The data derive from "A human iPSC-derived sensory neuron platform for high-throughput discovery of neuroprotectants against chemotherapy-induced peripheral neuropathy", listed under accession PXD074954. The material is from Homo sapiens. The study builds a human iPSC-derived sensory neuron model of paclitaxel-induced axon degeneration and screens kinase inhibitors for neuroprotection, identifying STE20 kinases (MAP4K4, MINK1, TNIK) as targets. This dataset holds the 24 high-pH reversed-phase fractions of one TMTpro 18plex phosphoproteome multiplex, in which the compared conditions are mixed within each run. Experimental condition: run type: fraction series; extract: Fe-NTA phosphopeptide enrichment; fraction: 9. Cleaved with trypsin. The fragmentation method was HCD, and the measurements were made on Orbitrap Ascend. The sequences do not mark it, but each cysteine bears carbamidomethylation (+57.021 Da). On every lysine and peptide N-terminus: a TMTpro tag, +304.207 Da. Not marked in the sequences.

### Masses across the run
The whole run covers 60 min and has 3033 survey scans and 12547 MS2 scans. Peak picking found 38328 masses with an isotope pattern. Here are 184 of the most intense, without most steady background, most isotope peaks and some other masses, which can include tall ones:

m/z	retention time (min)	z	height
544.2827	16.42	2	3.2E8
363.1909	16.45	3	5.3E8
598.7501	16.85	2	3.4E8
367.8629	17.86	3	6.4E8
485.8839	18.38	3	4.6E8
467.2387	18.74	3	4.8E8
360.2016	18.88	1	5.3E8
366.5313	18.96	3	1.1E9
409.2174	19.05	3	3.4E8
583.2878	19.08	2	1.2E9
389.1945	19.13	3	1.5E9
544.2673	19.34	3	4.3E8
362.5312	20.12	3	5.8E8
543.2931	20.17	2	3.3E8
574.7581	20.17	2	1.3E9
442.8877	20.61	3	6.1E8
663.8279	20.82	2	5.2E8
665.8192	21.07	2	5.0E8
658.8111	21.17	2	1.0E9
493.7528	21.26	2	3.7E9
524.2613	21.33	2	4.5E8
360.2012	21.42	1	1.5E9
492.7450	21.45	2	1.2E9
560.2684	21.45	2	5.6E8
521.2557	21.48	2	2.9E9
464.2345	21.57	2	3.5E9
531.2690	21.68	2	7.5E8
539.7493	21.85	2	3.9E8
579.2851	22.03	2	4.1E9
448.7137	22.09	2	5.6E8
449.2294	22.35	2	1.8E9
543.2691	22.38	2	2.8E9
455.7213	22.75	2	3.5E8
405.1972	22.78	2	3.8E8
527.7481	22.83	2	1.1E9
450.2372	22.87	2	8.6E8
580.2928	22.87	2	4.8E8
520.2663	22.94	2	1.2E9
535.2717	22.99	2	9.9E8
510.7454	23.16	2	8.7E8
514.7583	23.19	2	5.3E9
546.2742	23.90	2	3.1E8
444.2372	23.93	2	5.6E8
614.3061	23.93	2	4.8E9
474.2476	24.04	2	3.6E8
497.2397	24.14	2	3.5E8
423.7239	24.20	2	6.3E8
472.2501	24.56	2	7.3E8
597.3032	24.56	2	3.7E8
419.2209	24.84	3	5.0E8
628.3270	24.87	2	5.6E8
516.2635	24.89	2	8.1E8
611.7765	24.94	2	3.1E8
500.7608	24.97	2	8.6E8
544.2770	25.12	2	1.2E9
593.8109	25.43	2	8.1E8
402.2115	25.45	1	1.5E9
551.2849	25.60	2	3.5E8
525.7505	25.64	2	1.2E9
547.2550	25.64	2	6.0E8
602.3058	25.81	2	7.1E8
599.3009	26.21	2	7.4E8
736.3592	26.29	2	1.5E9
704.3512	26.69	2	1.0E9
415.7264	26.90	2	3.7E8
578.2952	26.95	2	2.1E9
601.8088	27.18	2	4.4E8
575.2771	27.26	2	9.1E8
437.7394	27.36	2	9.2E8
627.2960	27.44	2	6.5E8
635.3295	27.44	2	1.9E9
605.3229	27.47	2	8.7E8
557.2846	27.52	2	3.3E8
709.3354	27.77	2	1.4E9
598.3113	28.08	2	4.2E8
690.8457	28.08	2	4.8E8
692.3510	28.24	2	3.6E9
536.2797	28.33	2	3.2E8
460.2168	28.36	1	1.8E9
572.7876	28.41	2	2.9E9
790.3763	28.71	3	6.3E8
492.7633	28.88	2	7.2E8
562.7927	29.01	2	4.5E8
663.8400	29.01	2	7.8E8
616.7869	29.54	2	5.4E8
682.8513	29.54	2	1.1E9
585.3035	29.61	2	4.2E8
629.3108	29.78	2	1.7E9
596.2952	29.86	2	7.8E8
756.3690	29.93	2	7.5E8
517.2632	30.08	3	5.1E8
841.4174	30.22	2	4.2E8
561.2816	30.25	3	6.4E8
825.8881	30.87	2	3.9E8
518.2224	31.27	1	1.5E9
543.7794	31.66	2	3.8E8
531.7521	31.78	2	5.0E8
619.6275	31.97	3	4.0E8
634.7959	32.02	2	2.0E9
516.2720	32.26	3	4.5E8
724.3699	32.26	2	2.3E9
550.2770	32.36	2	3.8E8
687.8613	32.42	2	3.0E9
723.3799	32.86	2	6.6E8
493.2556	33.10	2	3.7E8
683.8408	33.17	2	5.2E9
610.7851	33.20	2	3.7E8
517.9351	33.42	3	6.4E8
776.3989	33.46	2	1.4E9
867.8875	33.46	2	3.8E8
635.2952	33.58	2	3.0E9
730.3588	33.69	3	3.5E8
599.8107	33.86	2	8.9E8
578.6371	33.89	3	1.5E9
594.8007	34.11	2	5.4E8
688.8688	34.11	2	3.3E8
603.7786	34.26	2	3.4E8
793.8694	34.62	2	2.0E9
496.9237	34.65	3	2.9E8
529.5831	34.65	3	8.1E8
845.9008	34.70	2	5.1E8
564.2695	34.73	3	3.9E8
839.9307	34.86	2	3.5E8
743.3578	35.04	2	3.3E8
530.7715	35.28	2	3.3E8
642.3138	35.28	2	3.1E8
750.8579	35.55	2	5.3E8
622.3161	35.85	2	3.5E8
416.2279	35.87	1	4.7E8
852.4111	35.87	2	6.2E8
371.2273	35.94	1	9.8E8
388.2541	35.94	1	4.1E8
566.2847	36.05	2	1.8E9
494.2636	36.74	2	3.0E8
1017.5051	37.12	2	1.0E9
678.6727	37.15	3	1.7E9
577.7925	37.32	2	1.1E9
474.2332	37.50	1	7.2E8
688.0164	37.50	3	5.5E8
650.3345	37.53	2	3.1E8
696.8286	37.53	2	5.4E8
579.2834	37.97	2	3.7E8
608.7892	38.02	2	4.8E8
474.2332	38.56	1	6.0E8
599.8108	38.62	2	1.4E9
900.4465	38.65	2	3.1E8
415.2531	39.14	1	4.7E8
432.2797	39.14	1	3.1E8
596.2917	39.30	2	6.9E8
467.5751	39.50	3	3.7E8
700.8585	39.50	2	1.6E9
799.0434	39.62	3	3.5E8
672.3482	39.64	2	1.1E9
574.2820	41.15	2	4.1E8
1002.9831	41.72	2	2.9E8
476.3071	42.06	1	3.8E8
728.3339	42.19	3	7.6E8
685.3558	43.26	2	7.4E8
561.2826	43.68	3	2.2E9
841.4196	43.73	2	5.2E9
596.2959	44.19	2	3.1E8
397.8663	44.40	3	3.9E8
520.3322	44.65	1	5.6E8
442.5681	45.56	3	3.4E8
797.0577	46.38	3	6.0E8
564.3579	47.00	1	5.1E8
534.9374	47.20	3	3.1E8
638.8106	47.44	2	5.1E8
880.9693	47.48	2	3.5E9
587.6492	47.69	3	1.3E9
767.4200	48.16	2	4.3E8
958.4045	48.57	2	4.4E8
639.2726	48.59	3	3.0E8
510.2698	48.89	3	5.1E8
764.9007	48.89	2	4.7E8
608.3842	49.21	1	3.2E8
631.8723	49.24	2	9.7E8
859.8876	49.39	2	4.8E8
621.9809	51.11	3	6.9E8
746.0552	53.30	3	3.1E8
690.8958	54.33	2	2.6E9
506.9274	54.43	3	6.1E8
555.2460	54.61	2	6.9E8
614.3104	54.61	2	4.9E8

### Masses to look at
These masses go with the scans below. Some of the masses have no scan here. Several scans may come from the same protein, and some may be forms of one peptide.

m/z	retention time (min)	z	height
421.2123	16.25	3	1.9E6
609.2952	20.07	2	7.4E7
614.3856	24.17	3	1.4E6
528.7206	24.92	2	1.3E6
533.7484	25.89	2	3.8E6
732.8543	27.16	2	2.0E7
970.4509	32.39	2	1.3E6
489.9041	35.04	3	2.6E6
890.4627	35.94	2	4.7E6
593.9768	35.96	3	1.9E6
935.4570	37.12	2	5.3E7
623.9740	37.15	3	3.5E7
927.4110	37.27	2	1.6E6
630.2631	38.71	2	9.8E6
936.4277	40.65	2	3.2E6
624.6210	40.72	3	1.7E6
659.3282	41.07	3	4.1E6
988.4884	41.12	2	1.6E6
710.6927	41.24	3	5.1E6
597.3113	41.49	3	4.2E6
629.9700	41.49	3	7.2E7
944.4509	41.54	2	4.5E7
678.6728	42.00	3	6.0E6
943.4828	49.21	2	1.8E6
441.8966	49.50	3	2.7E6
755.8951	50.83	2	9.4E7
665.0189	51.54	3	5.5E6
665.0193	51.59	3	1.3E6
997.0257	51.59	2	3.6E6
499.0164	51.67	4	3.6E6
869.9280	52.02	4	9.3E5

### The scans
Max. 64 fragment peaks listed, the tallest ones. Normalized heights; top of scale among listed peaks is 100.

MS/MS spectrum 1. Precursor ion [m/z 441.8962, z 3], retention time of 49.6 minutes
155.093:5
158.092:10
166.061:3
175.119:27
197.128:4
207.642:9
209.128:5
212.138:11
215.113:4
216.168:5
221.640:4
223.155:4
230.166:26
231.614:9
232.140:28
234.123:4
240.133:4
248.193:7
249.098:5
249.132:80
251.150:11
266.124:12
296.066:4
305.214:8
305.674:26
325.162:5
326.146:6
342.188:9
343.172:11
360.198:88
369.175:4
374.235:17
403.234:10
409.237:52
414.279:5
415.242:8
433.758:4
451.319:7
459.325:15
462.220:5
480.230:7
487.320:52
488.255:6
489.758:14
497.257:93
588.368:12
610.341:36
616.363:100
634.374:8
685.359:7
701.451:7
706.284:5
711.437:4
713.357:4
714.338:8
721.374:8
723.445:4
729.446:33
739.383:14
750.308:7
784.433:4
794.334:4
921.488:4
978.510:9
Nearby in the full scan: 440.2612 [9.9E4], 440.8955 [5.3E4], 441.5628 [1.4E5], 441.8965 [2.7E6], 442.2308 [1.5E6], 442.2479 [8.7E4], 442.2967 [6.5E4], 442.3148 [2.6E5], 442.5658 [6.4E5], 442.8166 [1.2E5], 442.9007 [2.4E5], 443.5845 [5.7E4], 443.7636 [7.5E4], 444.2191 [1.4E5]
Labelled peaks: 175.119 (y1 +R), 232.140 (y2 +G), 360.198 (y3 +Q), 497.257 (y4 +H), 249.132 (y4^2), 610.341 (y5 +L), 305.674 (y5^2), 739.383 (y6 +E), 714.338 (b3 +S[Phospho]LE), 158.092 (y1-NH3), 215.113 (y2-NH3), 342.188 (y3-H2O), 343.172 (y3-NH3), 480.230 (y4-NH3), 721.374 (y6-H2O), 487.320 (b2-H3PO4), 616.363 (b3-H3PO4), 729.446 (b4-H3PO4), 433.758 (b5-H3PO4^2), 409.237 (precursor-H3PO4^3), 223.155 (int. LH-CO), 251.150 (int. LH), 266.124 (int. HQ), 305.214 (tag ion)
Best hit: S[Phospho]LELHQGR - almost certain
Protein: Constitutive coactivator of PPAR-gamma-like protein 2 (FAM120C, Q9NX05)

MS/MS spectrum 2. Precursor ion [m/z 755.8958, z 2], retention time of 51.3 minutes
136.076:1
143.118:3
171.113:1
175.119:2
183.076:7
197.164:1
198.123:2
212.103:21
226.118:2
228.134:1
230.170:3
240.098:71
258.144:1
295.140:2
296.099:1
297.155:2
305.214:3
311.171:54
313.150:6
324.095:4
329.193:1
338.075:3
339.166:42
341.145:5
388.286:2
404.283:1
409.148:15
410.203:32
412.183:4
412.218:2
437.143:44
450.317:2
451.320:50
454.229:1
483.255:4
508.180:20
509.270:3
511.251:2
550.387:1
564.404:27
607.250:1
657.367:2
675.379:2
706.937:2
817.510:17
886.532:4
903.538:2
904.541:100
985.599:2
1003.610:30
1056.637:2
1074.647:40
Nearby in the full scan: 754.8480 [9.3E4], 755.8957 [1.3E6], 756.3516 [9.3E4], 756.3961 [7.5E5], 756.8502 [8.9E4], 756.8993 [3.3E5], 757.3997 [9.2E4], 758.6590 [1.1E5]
Labelled peaks: nothing assigned
Best hit: not identified

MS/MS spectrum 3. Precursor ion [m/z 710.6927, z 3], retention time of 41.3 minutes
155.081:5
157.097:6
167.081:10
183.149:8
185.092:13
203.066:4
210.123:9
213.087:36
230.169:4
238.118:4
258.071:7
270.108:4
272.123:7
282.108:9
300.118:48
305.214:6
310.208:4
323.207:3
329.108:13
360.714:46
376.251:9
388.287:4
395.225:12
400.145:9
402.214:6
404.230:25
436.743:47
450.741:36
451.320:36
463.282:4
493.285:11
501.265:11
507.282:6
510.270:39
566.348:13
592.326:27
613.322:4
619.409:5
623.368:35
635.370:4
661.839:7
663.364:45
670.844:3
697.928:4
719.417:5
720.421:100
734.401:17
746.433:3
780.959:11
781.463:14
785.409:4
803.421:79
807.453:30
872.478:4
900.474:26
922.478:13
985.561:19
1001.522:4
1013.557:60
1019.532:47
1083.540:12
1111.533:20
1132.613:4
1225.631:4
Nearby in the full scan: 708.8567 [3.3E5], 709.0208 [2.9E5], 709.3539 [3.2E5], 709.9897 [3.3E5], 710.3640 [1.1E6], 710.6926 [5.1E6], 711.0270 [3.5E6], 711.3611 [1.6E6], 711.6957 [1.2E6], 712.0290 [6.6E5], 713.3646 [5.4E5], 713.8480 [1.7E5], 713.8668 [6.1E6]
Labelled peaks: 451.320 (y1 +K), 566.348 (y2 +D), 623.368 (y3 +G), 720.421 (y4 +P), 360.714 (y4^2), 807.453 (y5 +S), 404.230 (y5^2), 922.478 (y6 +D), 1019.532 (y7 +P), 510.270 (y7^2), 1132.613 (y8 +L), 376.251 (b1 +A), 463.282 (b2 +S), 592.326 (b3 +E), 663.364 (b4 +A), 734.401 (b5 +A), 1111.533 (b8 +S[Phospho]PL), 395.225 (y5-H2O^2), 1001.522 (y7-H2O), 501.265 (y7-H2O^2), 785.409 (y13-H3PO4^2), 803.421 (b6-H3PO4), 900.474 (b7-H3PO4), 1013.557 (b8-H3PO4), 1225.631 (b10-H3PO4), 635.370 (a4), 1083.540 (a8), 155.081 (int. PG), 157.097 (int. SP-CO), 167.081 (int. SP-H2O), 185.092 (int. SP), 203.066 (int. DS), 213.087 (int. PD), 270.108 (int. PGD), 272.123 (int. EAA), 282.108 (int. PDS-H2O), 300.118 (int. PDS), 305.214 (tag ion)
Best hit: ASEAAS[Phospho]PLPDSPGDK - almost certain
Protein: Tensin-3 (TNS3, Q68CZ2)

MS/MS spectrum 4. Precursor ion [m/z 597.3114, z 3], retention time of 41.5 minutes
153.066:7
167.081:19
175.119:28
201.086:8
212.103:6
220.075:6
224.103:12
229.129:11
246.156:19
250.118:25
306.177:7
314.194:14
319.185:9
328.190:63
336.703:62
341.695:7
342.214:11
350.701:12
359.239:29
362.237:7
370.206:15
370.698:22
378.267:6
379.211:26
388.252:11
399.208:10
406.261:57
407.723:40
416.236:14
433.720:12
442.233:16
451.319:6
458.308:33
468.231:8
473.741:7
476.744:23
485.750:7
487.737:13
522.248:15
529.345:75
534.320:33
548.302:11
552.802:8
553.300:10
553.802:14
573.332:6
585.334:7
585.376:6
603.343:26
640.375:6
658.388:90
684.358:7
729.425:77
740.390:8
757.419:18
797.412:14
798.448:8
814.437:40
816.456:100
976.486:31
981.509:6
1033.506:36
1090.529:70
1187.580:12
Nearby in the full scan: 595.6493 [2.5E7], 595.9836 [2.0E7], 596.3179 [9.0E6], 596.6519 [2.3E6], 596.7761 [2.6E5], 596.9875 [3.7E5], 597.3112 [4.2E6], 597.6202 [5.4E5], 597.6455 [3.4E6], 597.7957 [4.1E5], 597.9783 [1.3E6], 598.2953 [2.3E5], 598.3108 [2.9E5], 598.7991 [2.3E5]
Labelled peaks: 175.119 (y1 +R), 246.156 (y2 +A), 359.239 (y3 +L), 458.308 (y4 +V), 529.345 (y5 +A), 658.388 (y6 +E), 729.425 (y7 +A), 816.456 (y8 +S), 976.486 (y9 +C), 1033.506 (y10 +G), 1090.529 (y11 +G), 1187.580 (y12 +P), 406.261 (b1 +T), 534.320 (b2 +Q), 603.343 (b3 +S[Dehydrated]), 757.419 (b5 +PG), 814.437 (b6 +G), 229.129 (y2-NH3), 342.214 (y3-NH3), 640.375 (y6-H2O), 798.448 (y8-H2O), 585.334 (b3-H2O), 740.390 (b5-NH3), 797.412 (b6-NH3), 378.267 (a1), 167.081 (int. S[Dehydrated]P), 201.086 (int. AE), 212.103 (int. PGG), 224.103 (int. S[Dehydrated]PG)
Best hit: TQS[Dehydrated]PGGCSAEAVLAR - highly likely
Protein: Protein HEXIM2 (HEXIM2, Q96MH2)

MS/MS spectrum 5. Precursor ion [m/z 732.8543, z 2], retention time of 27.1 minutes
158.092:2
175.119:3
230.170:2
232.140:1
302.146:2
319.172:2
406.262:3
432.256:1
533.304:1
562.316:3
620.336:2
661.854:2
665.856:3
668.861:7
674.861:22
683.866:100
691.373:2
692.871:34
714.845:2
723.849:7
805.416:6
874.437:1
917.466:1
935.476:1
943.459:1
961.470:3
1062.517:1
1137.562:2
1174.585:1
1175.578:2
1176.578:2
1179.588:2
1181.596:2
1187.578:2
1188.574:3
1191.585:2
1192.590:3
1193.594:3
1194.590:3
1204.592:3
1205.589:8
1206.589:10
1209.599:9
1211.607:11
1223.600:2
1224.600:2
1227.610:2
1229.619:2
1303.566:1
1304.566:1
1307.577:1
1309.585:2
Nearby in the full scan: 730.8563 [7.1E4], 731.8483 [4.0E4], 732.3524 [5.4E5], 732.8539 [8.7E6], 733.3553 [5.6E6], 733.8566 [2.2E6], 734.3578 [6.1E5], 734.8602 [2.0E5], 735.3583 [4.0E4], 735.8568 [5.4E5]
Labelled peaks: 175.119 (y1 +R), 232.140 (y2 +G), 319.172 (y3 +S), 432.256 (y4 +I), 533.304 (y5 +T), 620.336 (y6 +S), 691.373 (y7 +A), 805.416 (y8 +N), 406.262 (b1 +T), 158.092 (y1-NH3), 302.146 (y3-NH3), 874.437 (y9-H3PO4), 961.470 (y10-H3PO4), 562.316 (b3-H3PO4), 935.476 (b7-H3PO4), 683.866 (precursor-H3PO4^2), 723.849 (precursor-H2O^2)
Best hit: TSS[Phospho]NASTISGR - more likely than not; alternatively TS[Phospho]SNASTISGR - less likely
These differ only in where the modification sits.
Protein: Forkhead box protein O1 (FOXO1, Q12778)

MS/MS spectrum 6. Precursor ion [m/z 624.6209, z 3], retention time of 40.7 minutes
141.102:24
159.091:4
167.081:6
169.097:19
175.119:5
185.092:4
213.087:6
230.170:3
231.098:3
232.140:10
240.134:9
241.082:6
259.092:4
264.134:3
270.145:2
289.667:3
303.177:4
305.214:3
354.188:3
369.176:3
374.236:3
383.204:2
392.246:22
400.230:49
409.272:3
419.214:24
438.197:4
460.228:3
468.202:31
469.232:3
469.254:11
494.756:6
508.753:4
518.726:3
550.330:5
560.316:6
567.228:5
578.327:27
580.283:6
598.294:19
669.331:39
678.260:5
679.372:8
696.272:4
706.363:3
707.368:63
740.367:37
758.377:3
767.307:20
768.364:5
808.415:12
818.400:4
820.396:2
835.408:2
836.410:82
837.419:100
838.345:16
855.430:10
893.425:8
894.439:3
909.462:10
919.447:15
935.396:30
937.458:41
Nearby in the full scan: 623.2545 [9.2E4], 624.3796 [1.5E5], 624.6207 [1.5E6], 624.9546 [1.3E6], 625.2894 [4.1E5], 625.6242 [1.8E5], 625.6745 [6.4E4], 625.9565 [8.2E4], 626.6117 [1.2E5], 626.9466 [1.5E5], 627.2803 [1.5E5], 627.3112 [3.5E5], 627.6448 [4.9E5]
Labelled peaks: 175.119 (y1 +R), 232.140 (y2 +G), 303.177 (y3 +A), 400.230 (y4 +P), 567.228 (y5 +S[Phospho]), 696.272 (y6 +E), 767.307 (y7 +A), 838.345 (y8 +A), 935.396 (y9 +P), 468.202 (y9^2), 518.726 (y10^2 +T), 392.246 (b1 +S), 578.327 (b2 +W), 707.368 (b3 +E), 836.410 (b4 +E), 937.458 (b5 +T), 383.204 (y4-NH3), 469.254 (y5-H3PO4), 598.294 (y6-H3PO4), 678.260 (y6-H2O), 669.331 (y7-H3PO4), 740.367 (y8-H3PO4), 837.419 (y9-H3PO4), 419.214 (y9-H3PO4^2), 560.316 (b2-H2O), 818.400 (b4-H2O), 919.447 (b5-H2O), 550.330 (a2), 679.372 (a3), 808.415 (a4), 909.462 (a5), 141.102 (int. PA-CO), 169.097 (int. PA), 213.087 (int. ET-H2O), 231.098 (int. ET), 240.134 (int. PAA), 241.082 (int. EE-H2O), 259.092 (int. EE), 270.145 (int. TPA), 369.176 (int. PAAE), 159.091 (imm W), 305.214 (tag ion)
Best hit: SWEETPAAES[Phospho]PAGR - almost certain
Protein: Zinc finger and BTB domain-containing protein 4 (ZBTB4, Q9P1Z0)

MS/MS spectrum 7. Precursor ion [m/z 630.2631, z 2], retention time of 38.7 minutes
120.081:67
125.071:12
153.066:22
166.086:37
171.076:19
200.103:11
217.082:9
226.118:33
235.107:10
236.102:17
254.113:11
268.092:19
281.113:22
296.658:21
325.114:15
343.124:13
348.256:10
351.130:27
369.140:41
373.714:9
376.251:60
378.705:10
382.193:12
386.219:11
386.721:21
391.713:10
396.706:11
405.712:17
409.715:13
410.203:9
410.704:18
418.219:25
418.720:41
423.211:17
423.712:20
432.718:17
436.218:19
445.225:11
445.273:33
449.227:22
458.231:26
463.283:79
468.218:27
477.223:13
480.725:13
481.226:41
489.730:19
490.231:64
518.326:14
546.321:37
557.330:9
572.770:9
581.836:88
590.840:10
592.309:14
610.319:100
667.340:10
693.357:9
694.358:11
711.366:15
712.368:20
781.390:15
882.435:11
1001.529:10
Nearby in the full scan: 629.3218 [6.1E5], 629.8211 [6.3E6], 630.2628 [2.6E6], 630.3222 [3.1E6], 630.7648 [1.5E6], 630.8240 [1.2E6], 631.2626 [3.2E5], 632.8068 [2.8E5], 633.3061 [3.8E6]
Labelled peaks: 166.086 (y1 +F), 281.113 (y2 +D), 376.251 (b1 +A), 463.283 (b2 +S), 610.319 (b3 +M[Oxidation]), 711.366 (b4 +T), 445.273 (b2-H2O), 546.321 (b3-CH4SO), 592.309 (b3-H2O), 693.357 (b4-H2O), 348.256 (a1), 120.081 (imm F)
Best hit: ASM[Oxidation]TS[Phospho]TDF - about even; alternatively ASM[Oxidation]TST[Phospho]DF - about even
These differ only in where the modification sits.
Protein: Palmitoyl thioesterase CPT1C (CPT1C, Q8TCG5)

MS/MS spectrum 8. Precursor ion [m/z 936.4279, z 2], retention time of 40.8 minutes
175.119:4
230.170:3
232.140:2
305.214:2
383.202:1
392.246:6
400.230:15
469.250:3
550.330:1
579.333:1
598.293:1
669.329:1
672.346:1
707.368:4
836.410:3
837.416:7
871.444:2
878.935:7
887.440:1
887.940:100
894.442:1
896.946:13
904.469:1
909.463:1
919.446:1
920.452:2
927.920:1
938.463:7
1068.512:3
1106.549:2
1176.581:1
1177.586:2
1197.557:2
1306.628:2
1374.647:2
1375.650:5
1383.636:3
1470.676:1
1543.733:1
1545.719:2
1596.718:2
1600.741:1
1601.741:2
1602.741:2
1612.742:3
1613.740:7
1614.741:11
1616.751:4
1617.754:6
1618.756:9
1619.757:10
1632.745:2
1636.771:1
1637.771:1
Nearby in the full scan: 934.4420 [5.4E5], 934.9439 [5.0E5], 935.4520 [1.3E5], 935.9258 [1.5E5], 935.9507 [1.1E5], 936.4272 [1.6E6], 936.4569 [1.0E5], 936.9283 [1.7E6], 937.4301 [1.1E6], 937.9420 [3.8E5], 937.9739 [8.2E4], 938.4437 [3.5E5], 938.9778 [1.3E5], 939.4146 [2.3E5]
The same neutral mass as scan 6, at another charge and at about the same time. The peaks in common include that scan's b1, b3, b4, y1, y2 and y4.
Labelled peaks: 175.119 (y1 +R), 232.140 (y2 +G), 400.230 (y4 +PA), 392.246 (b1 +S), 707.368 (b3 +WE), 836.410 (b4 +E), 1176.581 (b8), 383.202 (y4-NH3), 469.250 (y5-H3PO4), 598.293 (y6-H3PO4), 669.329 (y7-H3PO4), 837.416 (y9-H3PO4), 938.463 (y10-H3PO4), 919.446 (b5-H2O), 1374.647 (b10-H3PO4), 550.330 (a2), 887.440 (precursor-H3PO4^2), 927.920 (precursor-NH3^2), 305.214 (tag ion)
Best hit: SWEETPAAES[Phospho]PAGR - almost certain
Protein: Zinc finger and BTB domain-containing protein 4 (ZBTB4, Q9P1Z0)

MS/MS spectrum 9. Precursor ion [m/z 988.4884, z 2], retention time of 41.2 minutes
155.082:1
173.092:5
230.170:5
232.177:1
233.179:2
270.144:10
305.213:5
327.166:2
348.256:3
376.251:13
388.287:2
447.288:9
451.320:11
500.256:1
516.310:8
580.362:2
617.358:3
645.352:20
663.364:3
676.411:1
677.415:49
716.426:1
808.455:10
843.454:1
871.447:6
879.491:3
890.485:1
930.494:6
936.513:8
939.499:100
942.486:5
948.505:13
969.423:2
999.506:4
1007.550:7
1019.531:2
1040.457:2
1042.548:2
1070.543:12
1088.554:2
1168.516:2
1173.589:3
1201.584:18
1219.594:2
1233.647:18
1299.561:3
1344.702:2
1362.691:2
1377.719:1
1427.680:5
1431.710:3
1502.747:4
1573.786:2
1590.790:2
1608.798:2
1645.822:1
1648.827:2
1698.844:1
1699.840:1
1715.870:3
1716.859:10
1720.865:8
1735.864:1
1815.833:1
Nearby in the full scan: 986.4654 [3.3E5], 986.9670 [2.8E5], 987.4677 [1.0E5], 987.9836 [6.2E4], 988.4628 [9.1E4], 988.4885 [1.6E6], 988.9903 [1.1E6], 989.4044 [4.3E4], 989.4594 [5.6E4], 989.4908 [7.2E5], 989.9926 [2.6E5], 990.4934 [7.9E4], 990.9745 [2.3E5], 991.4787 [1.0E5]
Labelled peaks: 451.320 (y1 +K), 580.362 (y2 +E), 677.415 (y3 +P), 808.455 (y4 +M), 879.491 (y5 +A), 936.513 (y6 +G), 1007.550 (y7 +A), 1233.647 (y9 +PE), 1362.691 (y10 +E), 376.251 (b1 +A), 447.288 (b2 +A), 969.423 (b6), 1040.457 (b7 +A), 1168.516 (b9 +GA), 1299.561 (b10 +M), 1431.710 (y11-H3PO4), 1502.747 (y12-H3PO4), 516.310 (b3-H3PO4), 645.352 (b4-H3PO4), 871.447 (b6-H3PO4), 942.486 (b7-H3PO4), 999.506 (b8-H3PO4), 1070.543 (b9-H3PO4), 1201.584 (b10-H3PO4), 1427.680 (b12-H3PO4), 348.256 (a1), 939.499 (precursor-H3PO4^2), 305.213 (tag ion)
Best hit: AAS[Phospho]EPEAGAMPEK - almost certain
Protein: Hippocampus abundant transcript-like protein 1 (MFSD14B, Q5SR56) (or a close relative)

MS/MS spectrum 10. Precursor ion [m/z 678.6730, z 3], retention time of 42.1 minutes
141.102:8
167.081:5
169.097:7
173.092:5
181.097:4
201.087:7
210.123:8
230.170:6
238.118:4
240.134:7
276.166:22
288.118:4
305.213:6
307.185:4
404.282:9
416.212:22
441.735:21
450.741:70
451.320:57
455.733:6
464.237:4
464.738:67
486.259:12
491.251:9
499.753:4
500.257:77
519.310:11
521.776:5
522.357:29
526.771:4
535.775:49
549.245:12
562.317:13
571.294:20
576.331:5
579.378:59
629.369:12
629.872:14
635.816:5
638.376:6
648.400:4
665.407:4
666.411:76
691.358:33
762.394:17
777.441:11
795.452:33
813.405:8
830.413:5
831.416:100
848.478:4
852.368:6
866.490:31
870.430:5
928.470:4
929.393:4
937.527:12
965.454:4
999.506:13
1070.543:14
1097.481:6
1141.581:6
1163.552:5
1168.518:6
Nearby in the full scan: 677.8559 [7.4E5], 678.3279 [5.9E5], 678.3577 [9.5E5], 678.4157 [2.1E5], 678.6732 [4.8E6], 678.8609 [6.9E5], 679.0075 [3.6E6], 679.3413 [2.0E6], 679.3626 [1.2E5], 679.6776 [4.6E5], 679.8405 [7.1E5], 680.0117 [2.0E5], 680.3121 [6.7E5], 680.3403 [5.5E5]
Labelled peaks: nothing assigned
Best hit: not identified

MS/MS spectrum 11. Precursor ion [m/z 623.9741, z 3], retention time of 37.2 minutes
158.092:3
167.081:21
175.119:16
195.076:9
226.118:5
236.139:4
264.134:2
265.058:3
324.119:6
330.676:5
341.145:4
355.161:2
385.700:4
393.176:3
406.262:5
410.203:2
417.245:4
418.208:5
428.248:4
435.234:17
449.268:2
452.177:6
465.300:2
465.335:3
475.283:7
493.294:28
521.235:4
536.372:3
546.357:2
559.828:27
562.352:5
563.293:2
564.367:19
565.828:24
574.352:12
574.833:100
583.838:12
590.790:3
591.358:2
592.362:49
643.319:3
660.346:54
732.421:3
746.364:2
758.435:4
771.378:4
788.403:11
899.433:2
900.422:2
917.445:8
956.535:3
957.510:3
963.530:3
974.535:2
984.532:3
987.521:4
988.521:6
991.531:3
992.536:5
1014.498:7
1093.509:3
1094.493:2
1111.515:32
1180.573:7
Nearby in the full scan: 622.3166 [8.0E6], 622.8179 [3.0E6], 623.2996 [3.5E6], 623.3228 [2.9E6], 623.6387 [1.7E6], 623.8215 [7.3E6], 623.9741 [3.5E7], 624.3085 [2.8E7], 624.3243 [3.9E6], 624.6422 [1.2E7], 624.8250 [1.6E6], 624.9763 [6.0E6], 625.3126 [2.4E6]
Labelled peaks: 175.119 (y1 +R), 435.234 (y3 +PY), 563.293 (y4 +Q), 660.346 (y5 +P), 330.676 (y5^2), 788.403 (y6 +Q), 917.445 (y7 +E), 1014.498 (y8 +P), 406.262 (b1 +T), 493.294 (b2 +S), 592.362 (b3 +V), 158.092 (y1-NH3), 418.208 (y3-NH3), 643.319 (y5-NH3), 771.378 (y6-NH3), 899.433 (y7-H2O), 900.422 (y7-NH3), 1180.573 (y10-H3PO4), 590.790 (y10-H3PO4^2), 475.283 (b2-H2O), 574.352 (b3-H2O), 758.435 (b5-H3PO4), 984.532 (b7-H3PO4), 465.300 (a2), 564.367 (a3), 226.118 (int. QP), 265.058 (int. PS[Phospho]), 355.161 (int. PEQ)
Best hit: TSVPS[Phospho]PEQPQPYR - almost certain
Protein: DENN domain-containing protein 1A (DENND1A, Q8TEH3)

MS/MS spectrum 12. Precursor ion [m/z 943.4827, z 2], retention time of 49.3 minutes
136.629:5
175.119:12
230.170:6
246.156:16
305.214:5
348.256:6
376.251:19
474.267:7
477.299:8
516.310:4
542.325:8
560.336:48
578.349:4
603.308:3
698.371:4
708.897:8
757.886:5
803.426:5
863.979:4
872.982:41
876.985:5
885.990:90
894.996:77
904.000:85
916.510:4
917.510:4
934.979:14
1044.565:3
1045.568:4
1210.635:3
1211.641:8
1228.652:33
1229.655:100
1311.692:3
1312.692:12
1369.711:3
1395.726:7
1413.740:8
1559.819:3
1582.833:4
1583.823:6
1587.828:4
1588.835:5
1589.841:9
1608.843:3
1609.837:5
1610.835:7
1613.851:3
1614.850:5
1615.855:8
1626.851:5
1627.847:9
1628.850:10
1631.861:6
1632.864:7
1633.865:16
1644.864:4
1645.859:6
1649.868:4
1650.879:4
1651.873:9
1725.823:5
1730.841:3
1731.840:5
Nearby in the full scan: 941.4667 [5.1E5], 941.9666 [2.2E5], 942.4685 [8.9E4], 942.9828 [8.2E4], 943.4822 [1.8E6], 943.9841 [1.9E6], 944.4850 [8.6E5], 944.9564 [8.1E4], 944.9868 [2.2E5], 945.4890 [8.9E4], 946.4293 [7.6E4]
Labelled peaks: 175.119 (y1 +R), 246.156 (y2 +A), 474.267 (y4 +VE), 603.308 (y5 +E), 803.426 (y7 +SI), 916.510 (y8 +L), 1044.565 (y9 +Q), 1228.652 (y11 +PS), 376.251 (b1 +A), 477.299 (b2 +T), 1210.635 (y11-H2O), 1311.692 (y12-H3PO4), 560.336 (b3-H3PO4), 348.256 (a1), 305.214 (tag ion), 917.510 (y8 iso1), 1045.568 (y9 iso1)
Best hit: ATT[Phospho]PSQLSIEVEAR - almost certain
Protein: NHS-like protein 2 (NHSL2, Q5HYW2)

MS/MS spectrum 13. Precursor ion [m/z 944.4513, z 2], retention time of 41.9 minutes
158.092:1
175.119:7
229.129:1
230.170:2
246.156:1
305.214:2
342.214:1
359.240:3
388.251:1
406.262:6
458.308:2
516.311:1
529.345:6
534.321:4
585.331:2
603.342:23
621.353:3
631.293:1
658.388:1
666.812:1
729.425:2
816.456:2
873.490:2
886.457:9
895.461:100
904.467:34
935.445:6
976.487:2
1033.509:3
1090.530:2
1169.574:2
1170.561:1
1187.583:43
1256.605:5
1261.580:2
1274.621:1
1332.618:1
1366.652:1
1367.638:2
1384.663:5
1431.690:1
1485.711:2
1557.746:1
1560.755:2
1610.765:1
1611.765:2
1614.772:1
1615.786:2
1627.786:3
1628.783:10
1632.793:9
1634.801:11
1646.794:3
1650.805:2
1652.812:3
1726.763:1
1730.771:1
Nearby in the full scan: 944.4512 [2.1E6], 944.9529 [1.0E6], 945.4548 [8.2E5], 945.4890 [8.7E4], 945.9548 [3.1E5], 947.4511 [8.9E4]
Compared with scan 4, this peptide measures about 97.98 Da heavier. The peaks in common include that scan's y5, y6, y7, y8, y9, y10, y11 and y12.
Labelled peaks: 175.119 (y1 +R), 246.156 (y2 +A), 359.240 (y3 +L), 458.308 (y4 +V), 529.345 (y5 +A), 658.388 (y6 +E), 729.425 (y7 +A), 816.456 (y8 +S), 976.487 (y9 +C), 1033.509 (y10 +G), 1090.530 (y11 +G), 1187.583 (y12 +P), 406.262 (b1 +T), 534.321 (b2 +Q), 158.092 (y1-NH3), 229.129 (y2-NH3), 342.214 (y3-NH3), 1169.574 (y12-H2O), 1170.561 (y12-NH3), 1256.605 (y13-H3PO4), 1384.663 (y14-H3PO4), 516.311 (b2-H2O), 603.342 (b3-H3PO4), 1261.580 (b10-H3PO4), 1332.618 (b11-H3PO4), 1431.690 (b12-H3PO4), 895.461 (precursor-H3PO4^2), 935.445 (precursor-H2O^2), 305.214 (tag ion)
Best hit: TQS[Phospho]PGGCSAEAVLAR - almost certain
Protein: Protein HEXIM2 (HEXIM2, Q96MH2)

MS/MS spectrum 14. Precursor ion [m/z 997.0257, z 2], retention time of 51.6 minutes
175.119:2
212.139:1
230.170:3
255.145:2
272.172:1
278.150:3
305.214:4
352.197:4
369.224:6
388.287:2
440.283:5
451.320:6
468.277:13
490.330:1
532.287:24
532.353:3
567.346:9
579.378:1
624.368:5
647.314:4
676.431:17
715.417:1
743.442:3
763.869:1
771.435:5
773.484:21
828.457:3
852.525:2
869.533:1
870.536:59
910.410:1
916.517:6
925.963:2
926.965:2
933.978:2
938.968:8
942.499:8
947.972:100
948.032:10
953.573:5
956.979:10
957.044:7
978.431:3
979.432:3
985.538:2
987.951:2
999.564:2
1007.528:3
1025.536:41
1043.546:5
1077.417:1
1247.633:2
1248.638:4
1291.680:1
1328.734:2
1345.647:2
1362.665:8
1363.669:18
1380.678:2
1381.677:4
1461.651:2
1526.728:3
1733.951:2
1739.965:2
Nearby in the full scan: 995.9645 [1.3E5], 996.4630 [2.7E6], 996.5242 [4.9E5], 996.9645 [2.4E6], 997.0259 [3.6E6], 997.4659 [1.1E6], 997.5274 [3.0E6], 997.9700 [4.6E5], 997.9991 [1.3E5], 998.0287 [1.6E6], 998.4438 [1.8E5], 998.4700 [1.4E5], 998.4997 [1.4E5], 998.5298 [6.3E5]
Labelled peaks: 451.320 (y1 +K), 579.378 (y2 +Q), 676.431 (y3 +P), 773.484 (y4 +P), 870.536 (y5 +P), 468.277 (b1 +Y), 567.346 (b2 +V), 624.368 (b3 +G), 771.435 (b4 +F), 828.457 (b5 +G), 942.499 (b6 +N), 953.573 (y6-H3PO4), 1328.734 (y10-H3PO4), 1025.536 (b7-H3PO4), 440.283 (a1), 743.442 (a4), 948.032 (precursor-H3PO4^2), 305.214 (tag ion)
Best hit: YVGFGNT[Phospho]PPPQK - almost certain
Protein: ADP-ribosylation factor GTPase-activating protein 1 (ARFGAP1, Q8N6T3)

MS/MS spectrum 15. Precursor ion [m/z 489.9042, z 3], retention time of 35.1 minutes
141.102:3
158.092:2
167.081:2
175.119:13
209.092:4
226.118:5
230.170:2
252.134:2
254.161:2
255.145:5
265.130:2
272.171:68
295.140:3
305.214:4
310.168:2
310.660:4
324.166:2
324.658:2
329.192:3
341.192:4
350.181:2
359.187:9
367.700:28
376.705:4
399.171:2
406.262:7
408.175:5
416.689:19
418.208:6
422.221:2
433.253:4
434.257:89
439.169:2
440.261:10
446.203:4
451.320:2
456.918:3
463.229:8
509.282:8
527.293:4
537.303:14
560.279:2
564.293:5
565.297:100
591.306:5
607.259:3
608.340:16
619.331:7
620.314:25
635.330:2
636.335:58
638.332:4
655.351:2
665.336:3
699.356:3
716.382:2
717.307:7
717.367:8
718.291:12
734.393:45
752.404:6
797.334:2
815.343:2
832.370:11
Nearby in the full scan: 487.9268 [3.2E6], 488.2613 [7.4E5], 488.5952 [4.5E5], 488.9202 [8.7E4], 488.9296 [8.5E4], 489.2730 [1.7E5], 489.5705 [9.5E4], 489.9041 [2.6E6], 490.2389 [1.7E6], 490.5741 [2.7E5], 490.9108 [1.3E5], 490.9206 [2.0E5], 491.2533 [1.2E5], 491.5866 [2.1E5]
Labelled peaks: nothing assigned
Best hit: not identified

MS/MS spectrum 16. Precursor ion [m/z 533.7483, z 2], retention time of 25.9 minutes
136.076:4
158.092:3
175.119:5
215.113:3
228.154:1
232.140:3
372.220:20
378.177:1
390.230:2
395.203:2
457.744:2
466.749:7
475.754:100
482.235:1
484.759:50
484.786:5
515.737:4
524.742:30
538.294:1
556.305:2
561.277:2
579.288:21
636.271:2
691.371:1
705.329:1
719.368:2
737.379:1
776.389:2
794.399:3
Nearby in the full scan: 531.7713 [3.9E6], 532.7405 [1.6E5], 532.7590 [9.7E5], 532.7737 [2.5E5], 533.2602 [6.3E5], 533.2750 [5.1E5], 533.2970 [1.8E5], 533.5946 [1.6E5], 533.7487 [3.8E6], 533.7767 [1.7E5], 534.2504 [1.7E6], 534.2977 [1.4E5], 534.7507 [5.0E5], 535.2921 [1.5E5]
Labelled peaks: nothing assigned
Best hit: unknown

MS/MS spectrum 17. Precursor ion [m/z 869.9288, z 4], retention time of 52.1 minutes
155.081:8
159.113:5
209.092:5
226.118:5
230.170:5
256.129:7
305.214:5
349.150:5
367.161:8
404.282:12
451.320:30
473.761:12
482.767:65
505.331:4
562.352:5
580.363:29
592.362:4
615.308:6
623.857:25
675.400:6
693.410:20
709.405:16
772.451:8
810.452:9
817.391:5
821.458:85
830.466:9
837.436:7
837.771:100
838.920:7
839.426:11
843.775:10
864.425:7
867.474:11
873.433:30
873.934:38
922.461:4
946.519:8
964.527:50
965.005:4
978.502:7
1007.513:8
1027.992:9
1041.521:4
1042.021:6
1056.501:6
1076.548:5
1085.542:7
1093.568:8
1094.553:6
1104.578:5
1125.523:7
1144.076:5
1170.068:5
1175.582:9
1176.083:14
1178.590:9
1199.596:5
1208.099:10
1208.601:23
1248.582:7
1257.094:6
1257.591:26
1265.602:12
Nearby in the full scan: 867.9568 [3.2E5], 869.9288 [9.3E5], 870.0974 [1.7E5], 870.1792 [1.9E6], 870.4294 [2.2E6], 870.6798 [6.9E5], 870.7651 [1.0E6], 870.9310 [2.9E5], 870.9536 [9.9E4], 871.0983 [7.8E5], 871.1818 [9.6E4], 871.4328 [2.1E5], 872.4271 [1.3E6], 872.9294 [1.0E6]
Labelled peaks: 451.320 (y1 +K), 580.363 (y2 +E), 709.405 (y3 +E), 810.452 (y4 +T), 867.474 (y5 +G), 964.527 (y6 +P), 482.767 (y6^2), 1093.568 (y7 +E), 404.282 (b1 +V), 505.331 (b2 +T), 592.362 (b3 +S), 693.410 (b4 +T), 1104.578 (b8), 838.920 (b13^2), 1257.094 (b21^2), 562.352 (y2-H2O), 946.519 (y6-H2O), 473.761 (y6-H2O^2), 1076.548 (y7-NH3), 1094.553 (y18-H3PO4^2), 675.400 (b4-H2O), 772.451 (b5-H2O), 873.433 (b14-H3PO4^2), 978.502 (b16-H3PO4^2), 1208.099 (b21-H3PO4^2), 1248.582 (b21-NH3^2), 155.081 (int. PG), 226.118 (int. PQ), 256.129 (int. PGT), 305.214 (tag ion), 839.426 (b13^2 iso1), 873.934 (b14-H3PO4^2 iso1), 1208.601 (b21-H3PO4^2 iso1)
Best hit: VTSTPQADSEREAS[Phospho]PLGSSVEPGTEEK - highly likely
Protein: NHS-like protein 2 (NHSL2, Q5HYW2)

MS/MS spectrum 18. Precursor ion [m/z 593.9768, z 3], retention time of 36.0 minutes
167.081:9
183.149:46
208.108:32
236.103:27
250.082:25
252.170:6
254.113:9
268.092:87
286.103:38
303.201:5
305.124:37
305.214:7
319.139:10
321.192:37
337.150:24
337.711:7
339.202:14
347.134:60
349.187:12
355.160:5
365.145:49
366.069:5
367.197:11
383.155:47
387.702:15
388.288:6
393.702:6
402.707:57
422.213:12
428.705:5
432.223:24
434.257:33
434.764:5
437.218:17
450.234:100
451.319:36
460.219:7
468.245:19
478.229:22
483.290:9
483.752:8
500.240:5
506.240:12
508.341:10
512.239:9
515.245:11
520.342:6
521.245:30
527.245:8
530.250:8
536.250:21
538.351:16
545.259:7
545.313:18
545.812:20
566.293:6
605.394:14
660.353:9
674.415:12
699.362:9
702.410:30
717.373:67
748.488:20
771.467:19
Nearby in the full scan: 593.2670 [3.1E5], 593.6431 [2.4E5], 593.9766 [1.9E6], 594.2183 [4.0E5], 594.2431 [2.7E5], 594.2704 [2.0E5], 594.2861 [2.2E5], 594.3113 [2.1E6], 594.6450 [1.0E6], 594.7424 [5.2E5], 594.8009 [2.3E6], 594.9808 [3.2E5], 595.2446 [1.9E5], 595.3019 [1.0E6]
Labelled peaks: 451.319 (y1 +K), 508.341 (y2 +G), 605.394 (y3 +P), 303.201 (y3^2), 483.752 (y6^2 +PPS[Phospho]), 434.257 (b1 +E), 660.353 (b3 +PE), 717.373 (b4 +G), 674.415 (y4-H3PO4), 337.711 (y4-H3PO4^2), 771.467 (y5-H3PO4), 434.764 (y6-H3PO4^2), 483.290 (y7-H3PO4^2), 699.362 (b4-H2O), 305.214 (tag ion)
Best hit: EPEGPPPS[Phospho]PGK - almost certain
Protein: Forkhead box protein L2 (FOXL2, P58012)

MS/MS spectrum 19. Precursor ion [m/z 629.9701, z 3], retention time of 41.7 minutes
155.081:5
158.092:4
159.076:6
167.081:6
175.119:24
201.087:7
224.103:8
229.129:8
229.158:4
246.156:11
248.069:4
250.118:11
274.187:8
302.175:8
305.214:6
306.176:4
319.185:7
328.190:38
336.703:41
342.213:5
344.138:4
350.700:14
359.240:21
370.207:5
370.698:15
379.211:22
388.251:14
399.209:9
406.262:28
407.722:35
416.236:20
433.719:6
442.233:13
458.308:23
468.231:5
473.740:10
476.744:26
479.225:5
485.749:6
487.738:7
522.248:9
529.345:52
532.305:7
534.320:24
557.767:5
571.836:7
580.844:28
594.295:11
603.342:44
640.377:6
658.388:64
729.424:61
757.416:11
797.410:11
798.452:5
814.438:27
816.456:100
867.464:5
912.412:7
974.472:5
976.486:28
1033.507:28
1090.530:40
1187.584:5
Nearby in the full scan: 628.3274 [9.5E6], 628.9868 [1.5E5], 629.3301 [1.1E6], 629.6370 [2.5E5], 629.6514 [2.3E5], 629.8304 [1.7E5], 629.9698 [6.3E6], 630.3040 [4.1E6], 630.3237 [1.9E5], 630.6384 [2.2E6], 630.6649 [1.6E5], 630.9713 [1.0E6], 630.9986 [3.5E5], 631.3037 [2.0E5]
Same neutral mass as scan 13, at another charge and at about the same time. The peaks in common include scan 13's y5, y6, y7, y8, y9, y10, y11 and y12.
Labelled peaks: 175.119 (y1 +R), 246.156 (y2 +A), 359.240 (y3 +L), 458.308 (y4 +V), 529.345 (y5 +A), 658.388 (y6 +E), 729.424 (y7 +A), 816.456 (y8 +S), 976.486 (y9 +C), 1033.507 (y10 +G), 1090.530 (y11 +G), 1187.584 (y12 +P), 594.295 (y12^2), 406.262 (b1 +T), 534.320 (b2 +Q), 912.412 (b6), 158.092 (y1-NH3), 229.129 (y2-NH3), 342.213 (y3-NH3), 640.377 (y6-H2O), 798.452 (y8-H2O), 603.342 (b3-H3PO4), 757.416 (b5-H3PO4), 814.438 (b6-H3PO4), 974.472 (b7-H3PO4), 155.081 (int. PG), 159.076 (int. SA), 201.087 (int. AE), 248.069 (int. CS), 305.214 (tag ion)
Best hit: TQS[Phospho]PGGCSAEAVLAR - almost certain
Protein: Protein HEXIM2 (HEXIM2, Q96MH2)

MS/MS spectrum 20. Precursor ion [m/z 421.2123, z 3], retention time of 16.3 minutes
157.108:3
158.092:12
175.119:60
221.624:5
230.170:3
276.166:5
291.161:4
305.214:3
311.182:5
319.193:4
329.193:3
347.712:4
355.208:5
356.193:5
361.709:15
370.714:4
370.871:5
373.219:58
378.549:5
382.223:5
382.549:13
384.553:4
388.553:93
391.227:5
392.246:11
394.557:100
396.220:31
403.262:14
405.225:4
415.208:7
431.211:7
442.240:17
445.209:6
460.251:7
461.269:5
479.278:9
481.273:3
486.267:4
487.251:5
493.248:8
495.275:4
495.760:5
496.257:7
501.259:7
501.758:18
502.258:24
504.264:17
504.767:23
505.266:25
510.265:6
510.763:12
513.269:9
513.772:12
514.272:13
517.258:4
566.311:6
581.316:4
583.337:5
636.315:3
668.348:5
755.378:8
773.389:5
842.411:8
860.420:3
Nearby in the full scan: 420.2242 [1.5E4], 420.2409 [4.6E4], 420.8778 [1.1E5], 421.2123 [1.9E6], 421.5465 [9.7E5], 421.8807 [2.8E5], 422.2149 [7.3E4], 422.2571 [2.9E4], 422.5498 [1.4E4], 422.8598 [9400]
Labelled peaks: 175.119 (y1 +R), 276.166 (y2 +T), 373.219 (y3 +P), 392.246 (b1 +S), 479.278 (b2 +S), 566.311 (b3 +S), 361.709 (b4^2 +R), 445.209 (b5^2 +S[Phospho]), 157.108 (y1-H2O), 158.092 (y1-NH3), 355.208 (y3-H2O), 356.193 (y3-NH3), 442.240 (y4-H3PO4), 221.624 (y4-H3PO4^2), 461.269 (b2-H2O), 396.220 (b5-H3PO4^2), 495.275 (b7-H3PO4^2), 388.553 (precursor-H3PO4^3), 415.208 (precursor-H2O^3), 305.214 (tag ion)
Best hit: SSSRS[Phospho]PTR - almost certain
Protein: Leukocyte receptor cluster member 8 (LENG8, Q96PV6)

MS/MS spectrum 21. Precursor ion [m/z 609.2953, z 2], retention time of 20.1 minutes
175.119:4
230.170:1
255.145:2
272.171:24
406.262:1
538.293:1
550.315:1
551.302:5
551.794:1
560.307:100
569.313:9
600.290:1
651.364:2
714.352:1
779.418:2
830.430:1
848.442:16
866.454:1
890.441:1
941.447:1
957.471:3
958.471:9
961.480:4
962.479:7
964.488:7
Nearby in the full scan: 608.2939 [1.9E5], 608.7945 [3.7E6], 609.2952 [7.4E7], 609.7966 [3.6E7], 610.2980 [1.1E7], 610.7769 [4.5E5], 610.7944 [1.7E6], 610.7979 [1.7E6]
Labelled peaks: 175.119 (y1 +R), 272.171 (y2 +P), 406.262 (b1 +T), 550.315 (b3 +GS), 651.364 (b4 +T), 779.418 (b5 +Q), 255.145 (y2-NH3), 714.352 (y7-H3PO4), 848.442 (b6-H3PO4), 560.307 (precursor-H3PO4^2), 600.290 (precursor-H2O^2)
Best hit: TGSTQS[Phospho]PR - almost certain
Protein: TGF-beta-activated kinase 1 and MAP3K7-binding protein 3 (TAB3, Q8N5C8)

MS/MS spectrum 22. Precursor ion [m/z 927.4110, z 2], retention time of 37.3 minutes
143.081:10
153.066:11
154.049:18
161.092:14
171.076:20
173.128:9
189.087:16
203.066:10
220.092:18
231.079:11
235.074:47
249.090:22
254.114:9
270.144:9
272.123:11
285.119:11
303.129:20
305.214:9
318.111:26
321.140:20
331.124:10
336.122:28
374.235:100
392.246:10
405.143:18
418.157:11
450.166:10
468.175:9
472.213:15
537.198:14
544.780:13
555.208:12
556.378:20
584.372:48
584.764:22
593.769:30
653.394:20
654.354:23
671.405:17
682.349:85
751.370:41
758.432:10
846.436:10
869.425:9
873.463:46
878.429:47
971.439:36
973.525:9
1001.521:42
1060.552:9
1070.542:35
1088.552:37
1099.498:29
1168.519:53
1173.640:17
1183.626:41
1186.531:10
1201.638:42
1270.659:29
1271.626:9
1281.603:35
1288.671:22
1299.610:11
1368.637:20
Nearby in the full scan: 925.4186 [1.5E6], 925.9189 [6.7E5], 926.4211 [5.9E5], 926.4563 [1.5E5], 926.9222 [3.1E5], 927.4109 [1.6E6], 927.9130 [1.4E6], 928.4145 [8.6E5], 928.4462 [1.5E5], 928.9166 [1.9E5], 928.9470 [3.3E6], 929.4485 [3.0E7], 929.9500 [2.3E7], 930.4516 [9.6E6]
Labelled peaks: 220.092 (y2 +SN), 321.140 (y3 +T), 468.175 (y4 +M[Oxidation]), 555.208 (y5 +S), 472.213 (b1 +S[Phospho]), 682.349 (b3 +PI), 971.439 (b6 +SSD), 1099.498 (b7 +Q), 1186.531 (b8 +S), 1299.610 (b9 +L), 203.066 (y2-NH3), 303.129 (y3-H2O), 450.166 (y4-H2O), 537.198 (y5-H2O), 584.372 (b3-H3PO4), 671.405 (b4-H3PO4), 751.370 (b4-H2O), 758.432 (b5-H3PO4), 873.463 (b6-H3PO4), 1001.521 (b7-H3PO4), 1088.552 (b8-H3PO4), 1168.519 (b8-H2O), 1201.638 (b9-H3PO4), 1281.603 (b9-H2O), 1288.671 (b10-H3PO4), 1368.637 (b10-H2O), 654.354 (a3), 1271.626 (a9), 878.429 (precursor-H3PO4^2), 161.092 (int. TS-CO), 171.076 (int. TS-H2O), 189.087 (int. TS), 231.079 (int. M[Oxidation]T-H2O), 235.074 (int. SM[Oxidation]), 249.090 (int. M[Oxidation]T), 318.111 (int. SM[Oxidation]T-H2O), 331.124 (int. SDQ), 336.122 (int. SM[Oxidation]T), 418.157 (int. SSDQ), 305.214 (tag ion)
Best hit: S[Phospho]PISSDQSLSM[Oxidation]TSN - almost certain
Protein: Mediator of RNA polymerase II transcription subunit 1 (MED1, Q15648)

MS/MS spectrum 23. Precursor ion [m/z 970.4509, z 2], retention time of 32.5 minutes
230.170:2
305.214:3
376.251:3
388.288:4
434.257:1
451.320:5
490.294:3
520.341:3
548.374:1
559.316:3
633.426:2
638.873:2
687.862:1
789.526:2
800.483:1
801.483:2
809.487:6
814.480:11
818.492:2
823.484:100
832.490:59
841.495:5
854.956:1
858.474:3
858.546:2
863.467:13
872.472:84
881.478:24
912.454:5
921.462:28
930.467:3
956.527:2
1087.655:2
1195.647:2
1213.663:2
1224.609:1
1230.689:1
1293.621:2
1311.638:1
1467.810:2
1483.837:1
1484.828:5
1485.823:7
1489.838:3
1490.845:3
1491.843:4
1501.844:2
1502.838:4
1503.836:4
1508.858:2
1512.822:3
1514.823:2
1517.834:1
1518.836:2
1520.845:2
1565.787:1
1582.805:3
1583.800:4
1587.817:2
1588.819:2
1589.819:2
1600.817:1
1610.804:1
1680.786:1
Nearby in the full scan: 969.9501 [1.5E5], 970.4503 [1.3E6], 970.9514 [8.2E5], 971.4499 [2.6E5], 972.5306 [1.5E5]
Labelled peaks: nothing assigned
Best hit: no peptide assigned

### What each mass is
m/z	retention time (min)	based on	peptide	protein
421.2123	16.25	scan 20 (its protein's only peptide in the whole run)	SSSRS[Phospho]PTR	LENG8 (rests on one peptide)
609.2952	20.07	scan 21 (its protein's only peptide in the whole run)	TGSTQS[Phospho]PR	TAB3 (rests on one peptide)
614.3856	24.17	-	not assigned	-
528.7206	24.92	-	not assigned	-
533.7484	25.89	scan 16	not assigned	-
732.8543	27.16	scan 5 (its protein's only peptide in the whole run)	TSS[Phospho]NASTISGR (site uncertain)	FOXO1 (rests on one peptide)
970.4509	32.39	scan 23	not assigned	-
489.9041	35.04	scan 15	not assigned	-
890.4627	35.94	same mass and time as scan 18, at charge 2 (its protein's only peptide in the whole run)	EPEGPPPS[Phospho]PGK	FOXL2 (rests on one peptide)
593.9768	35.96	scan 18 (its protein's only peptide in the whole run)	EPEGPPPS[Phospho]PGK	FOXL2 (rests on one peptide)
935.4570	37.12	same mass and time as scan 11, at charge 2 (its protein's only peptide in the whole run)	TSVPS[Phospho]PEQPQPYR	DENND1A (rests on one peptide)
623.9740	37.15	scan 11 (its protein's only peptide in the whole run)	TSVPS[Phospho]PEQPQPYR	DENND1A (rests on one peptide)
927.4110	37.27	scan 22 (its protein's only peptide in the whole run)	S[Phospho]PISSDQSLSM[Oxidation]TSN	MED1 (rests on one peptide)
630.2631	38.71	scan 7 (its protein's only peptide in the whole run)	ASM[Oxidation]TS[Phospho]TDF (site uncertain)	CPT1C (rests on one peptide)
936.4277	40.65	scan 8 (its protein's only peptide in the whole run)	SWEETPAAES[Phospho]PAGR	ZBTB4 (rests on one peptide)
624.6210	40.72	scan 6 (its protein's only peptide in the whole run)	SWEETPAAES[Phospho]PAGR	ZBTB4 (rests on one peptide)
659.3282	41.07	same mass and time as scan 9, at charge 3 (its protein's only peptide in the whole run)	AAS[Phospho]EPEAGAMPEK	MFSD14B (or a close relative) (rests on one peptide)
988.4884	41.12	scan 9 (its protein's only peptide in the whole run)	AAS[Phospho]EPEAGAMPEK	MFSD14B (or a close relative) (rests on one peptide)
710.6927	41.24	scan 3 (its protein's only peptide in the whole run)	ASEAAS[Phospho]PLPDSPGDK	TNS3 (rests on one peptide)
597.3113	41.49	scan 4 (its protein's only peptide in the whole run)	TQS[Dehydrated]PGGCSAEAVLAR	HEXIM2 (rests on one peptide)
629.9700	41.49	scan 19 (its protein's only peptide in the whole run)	TQS[Phospho]PGGCSAEAVLAR	HEXIM2 (rests on one peptide)
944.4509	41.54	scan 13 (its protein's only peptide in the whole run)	TQS[Phospho]PGGCSAEAVLAR	HEXIM2 (rests on one peptide)
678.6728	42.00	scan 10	not assigned	-
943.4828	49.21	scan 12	ATT[Phospho]PSQLSIEVEAR	NHSL2
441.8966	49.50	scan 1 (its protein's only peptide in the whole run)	S[Phospho]LELHQGR	FAM120C (rests on one peptide)
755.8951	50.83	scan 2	not assigned	-
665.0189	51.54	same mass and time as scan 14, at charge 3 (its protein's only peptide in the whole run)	YVGFGNT[Phospho]PPPQK	ARFGAP1 (rests on one peptide)
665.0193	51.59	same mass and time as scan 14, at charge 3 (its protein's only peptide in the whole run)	YVGFGNT[Phospho]PPPQK	ARFGAP1 (rests on one peptide)
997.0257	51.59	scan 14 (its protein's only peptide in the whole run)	YVGFGNT[Phospho]PPPQK	ARFGAP1 (rests on one peptide)
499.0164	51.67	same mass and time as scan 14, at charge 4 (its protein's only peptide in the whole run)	YVGFGNT[Phospho]PPPQK	ARFGAP1 (rests on one peptide)
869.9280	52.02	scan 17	VTSTPQADSEREAS[Phospho]PLGSSVEPGTEEK	NHSL2

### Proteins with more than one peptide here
- Scans 12 and 17: 2 peptides of NHS-like protein 2 (NHSL2, Q5HYW2). These scans cover residues 684-697 and 1059-1085 of its 1225 residues.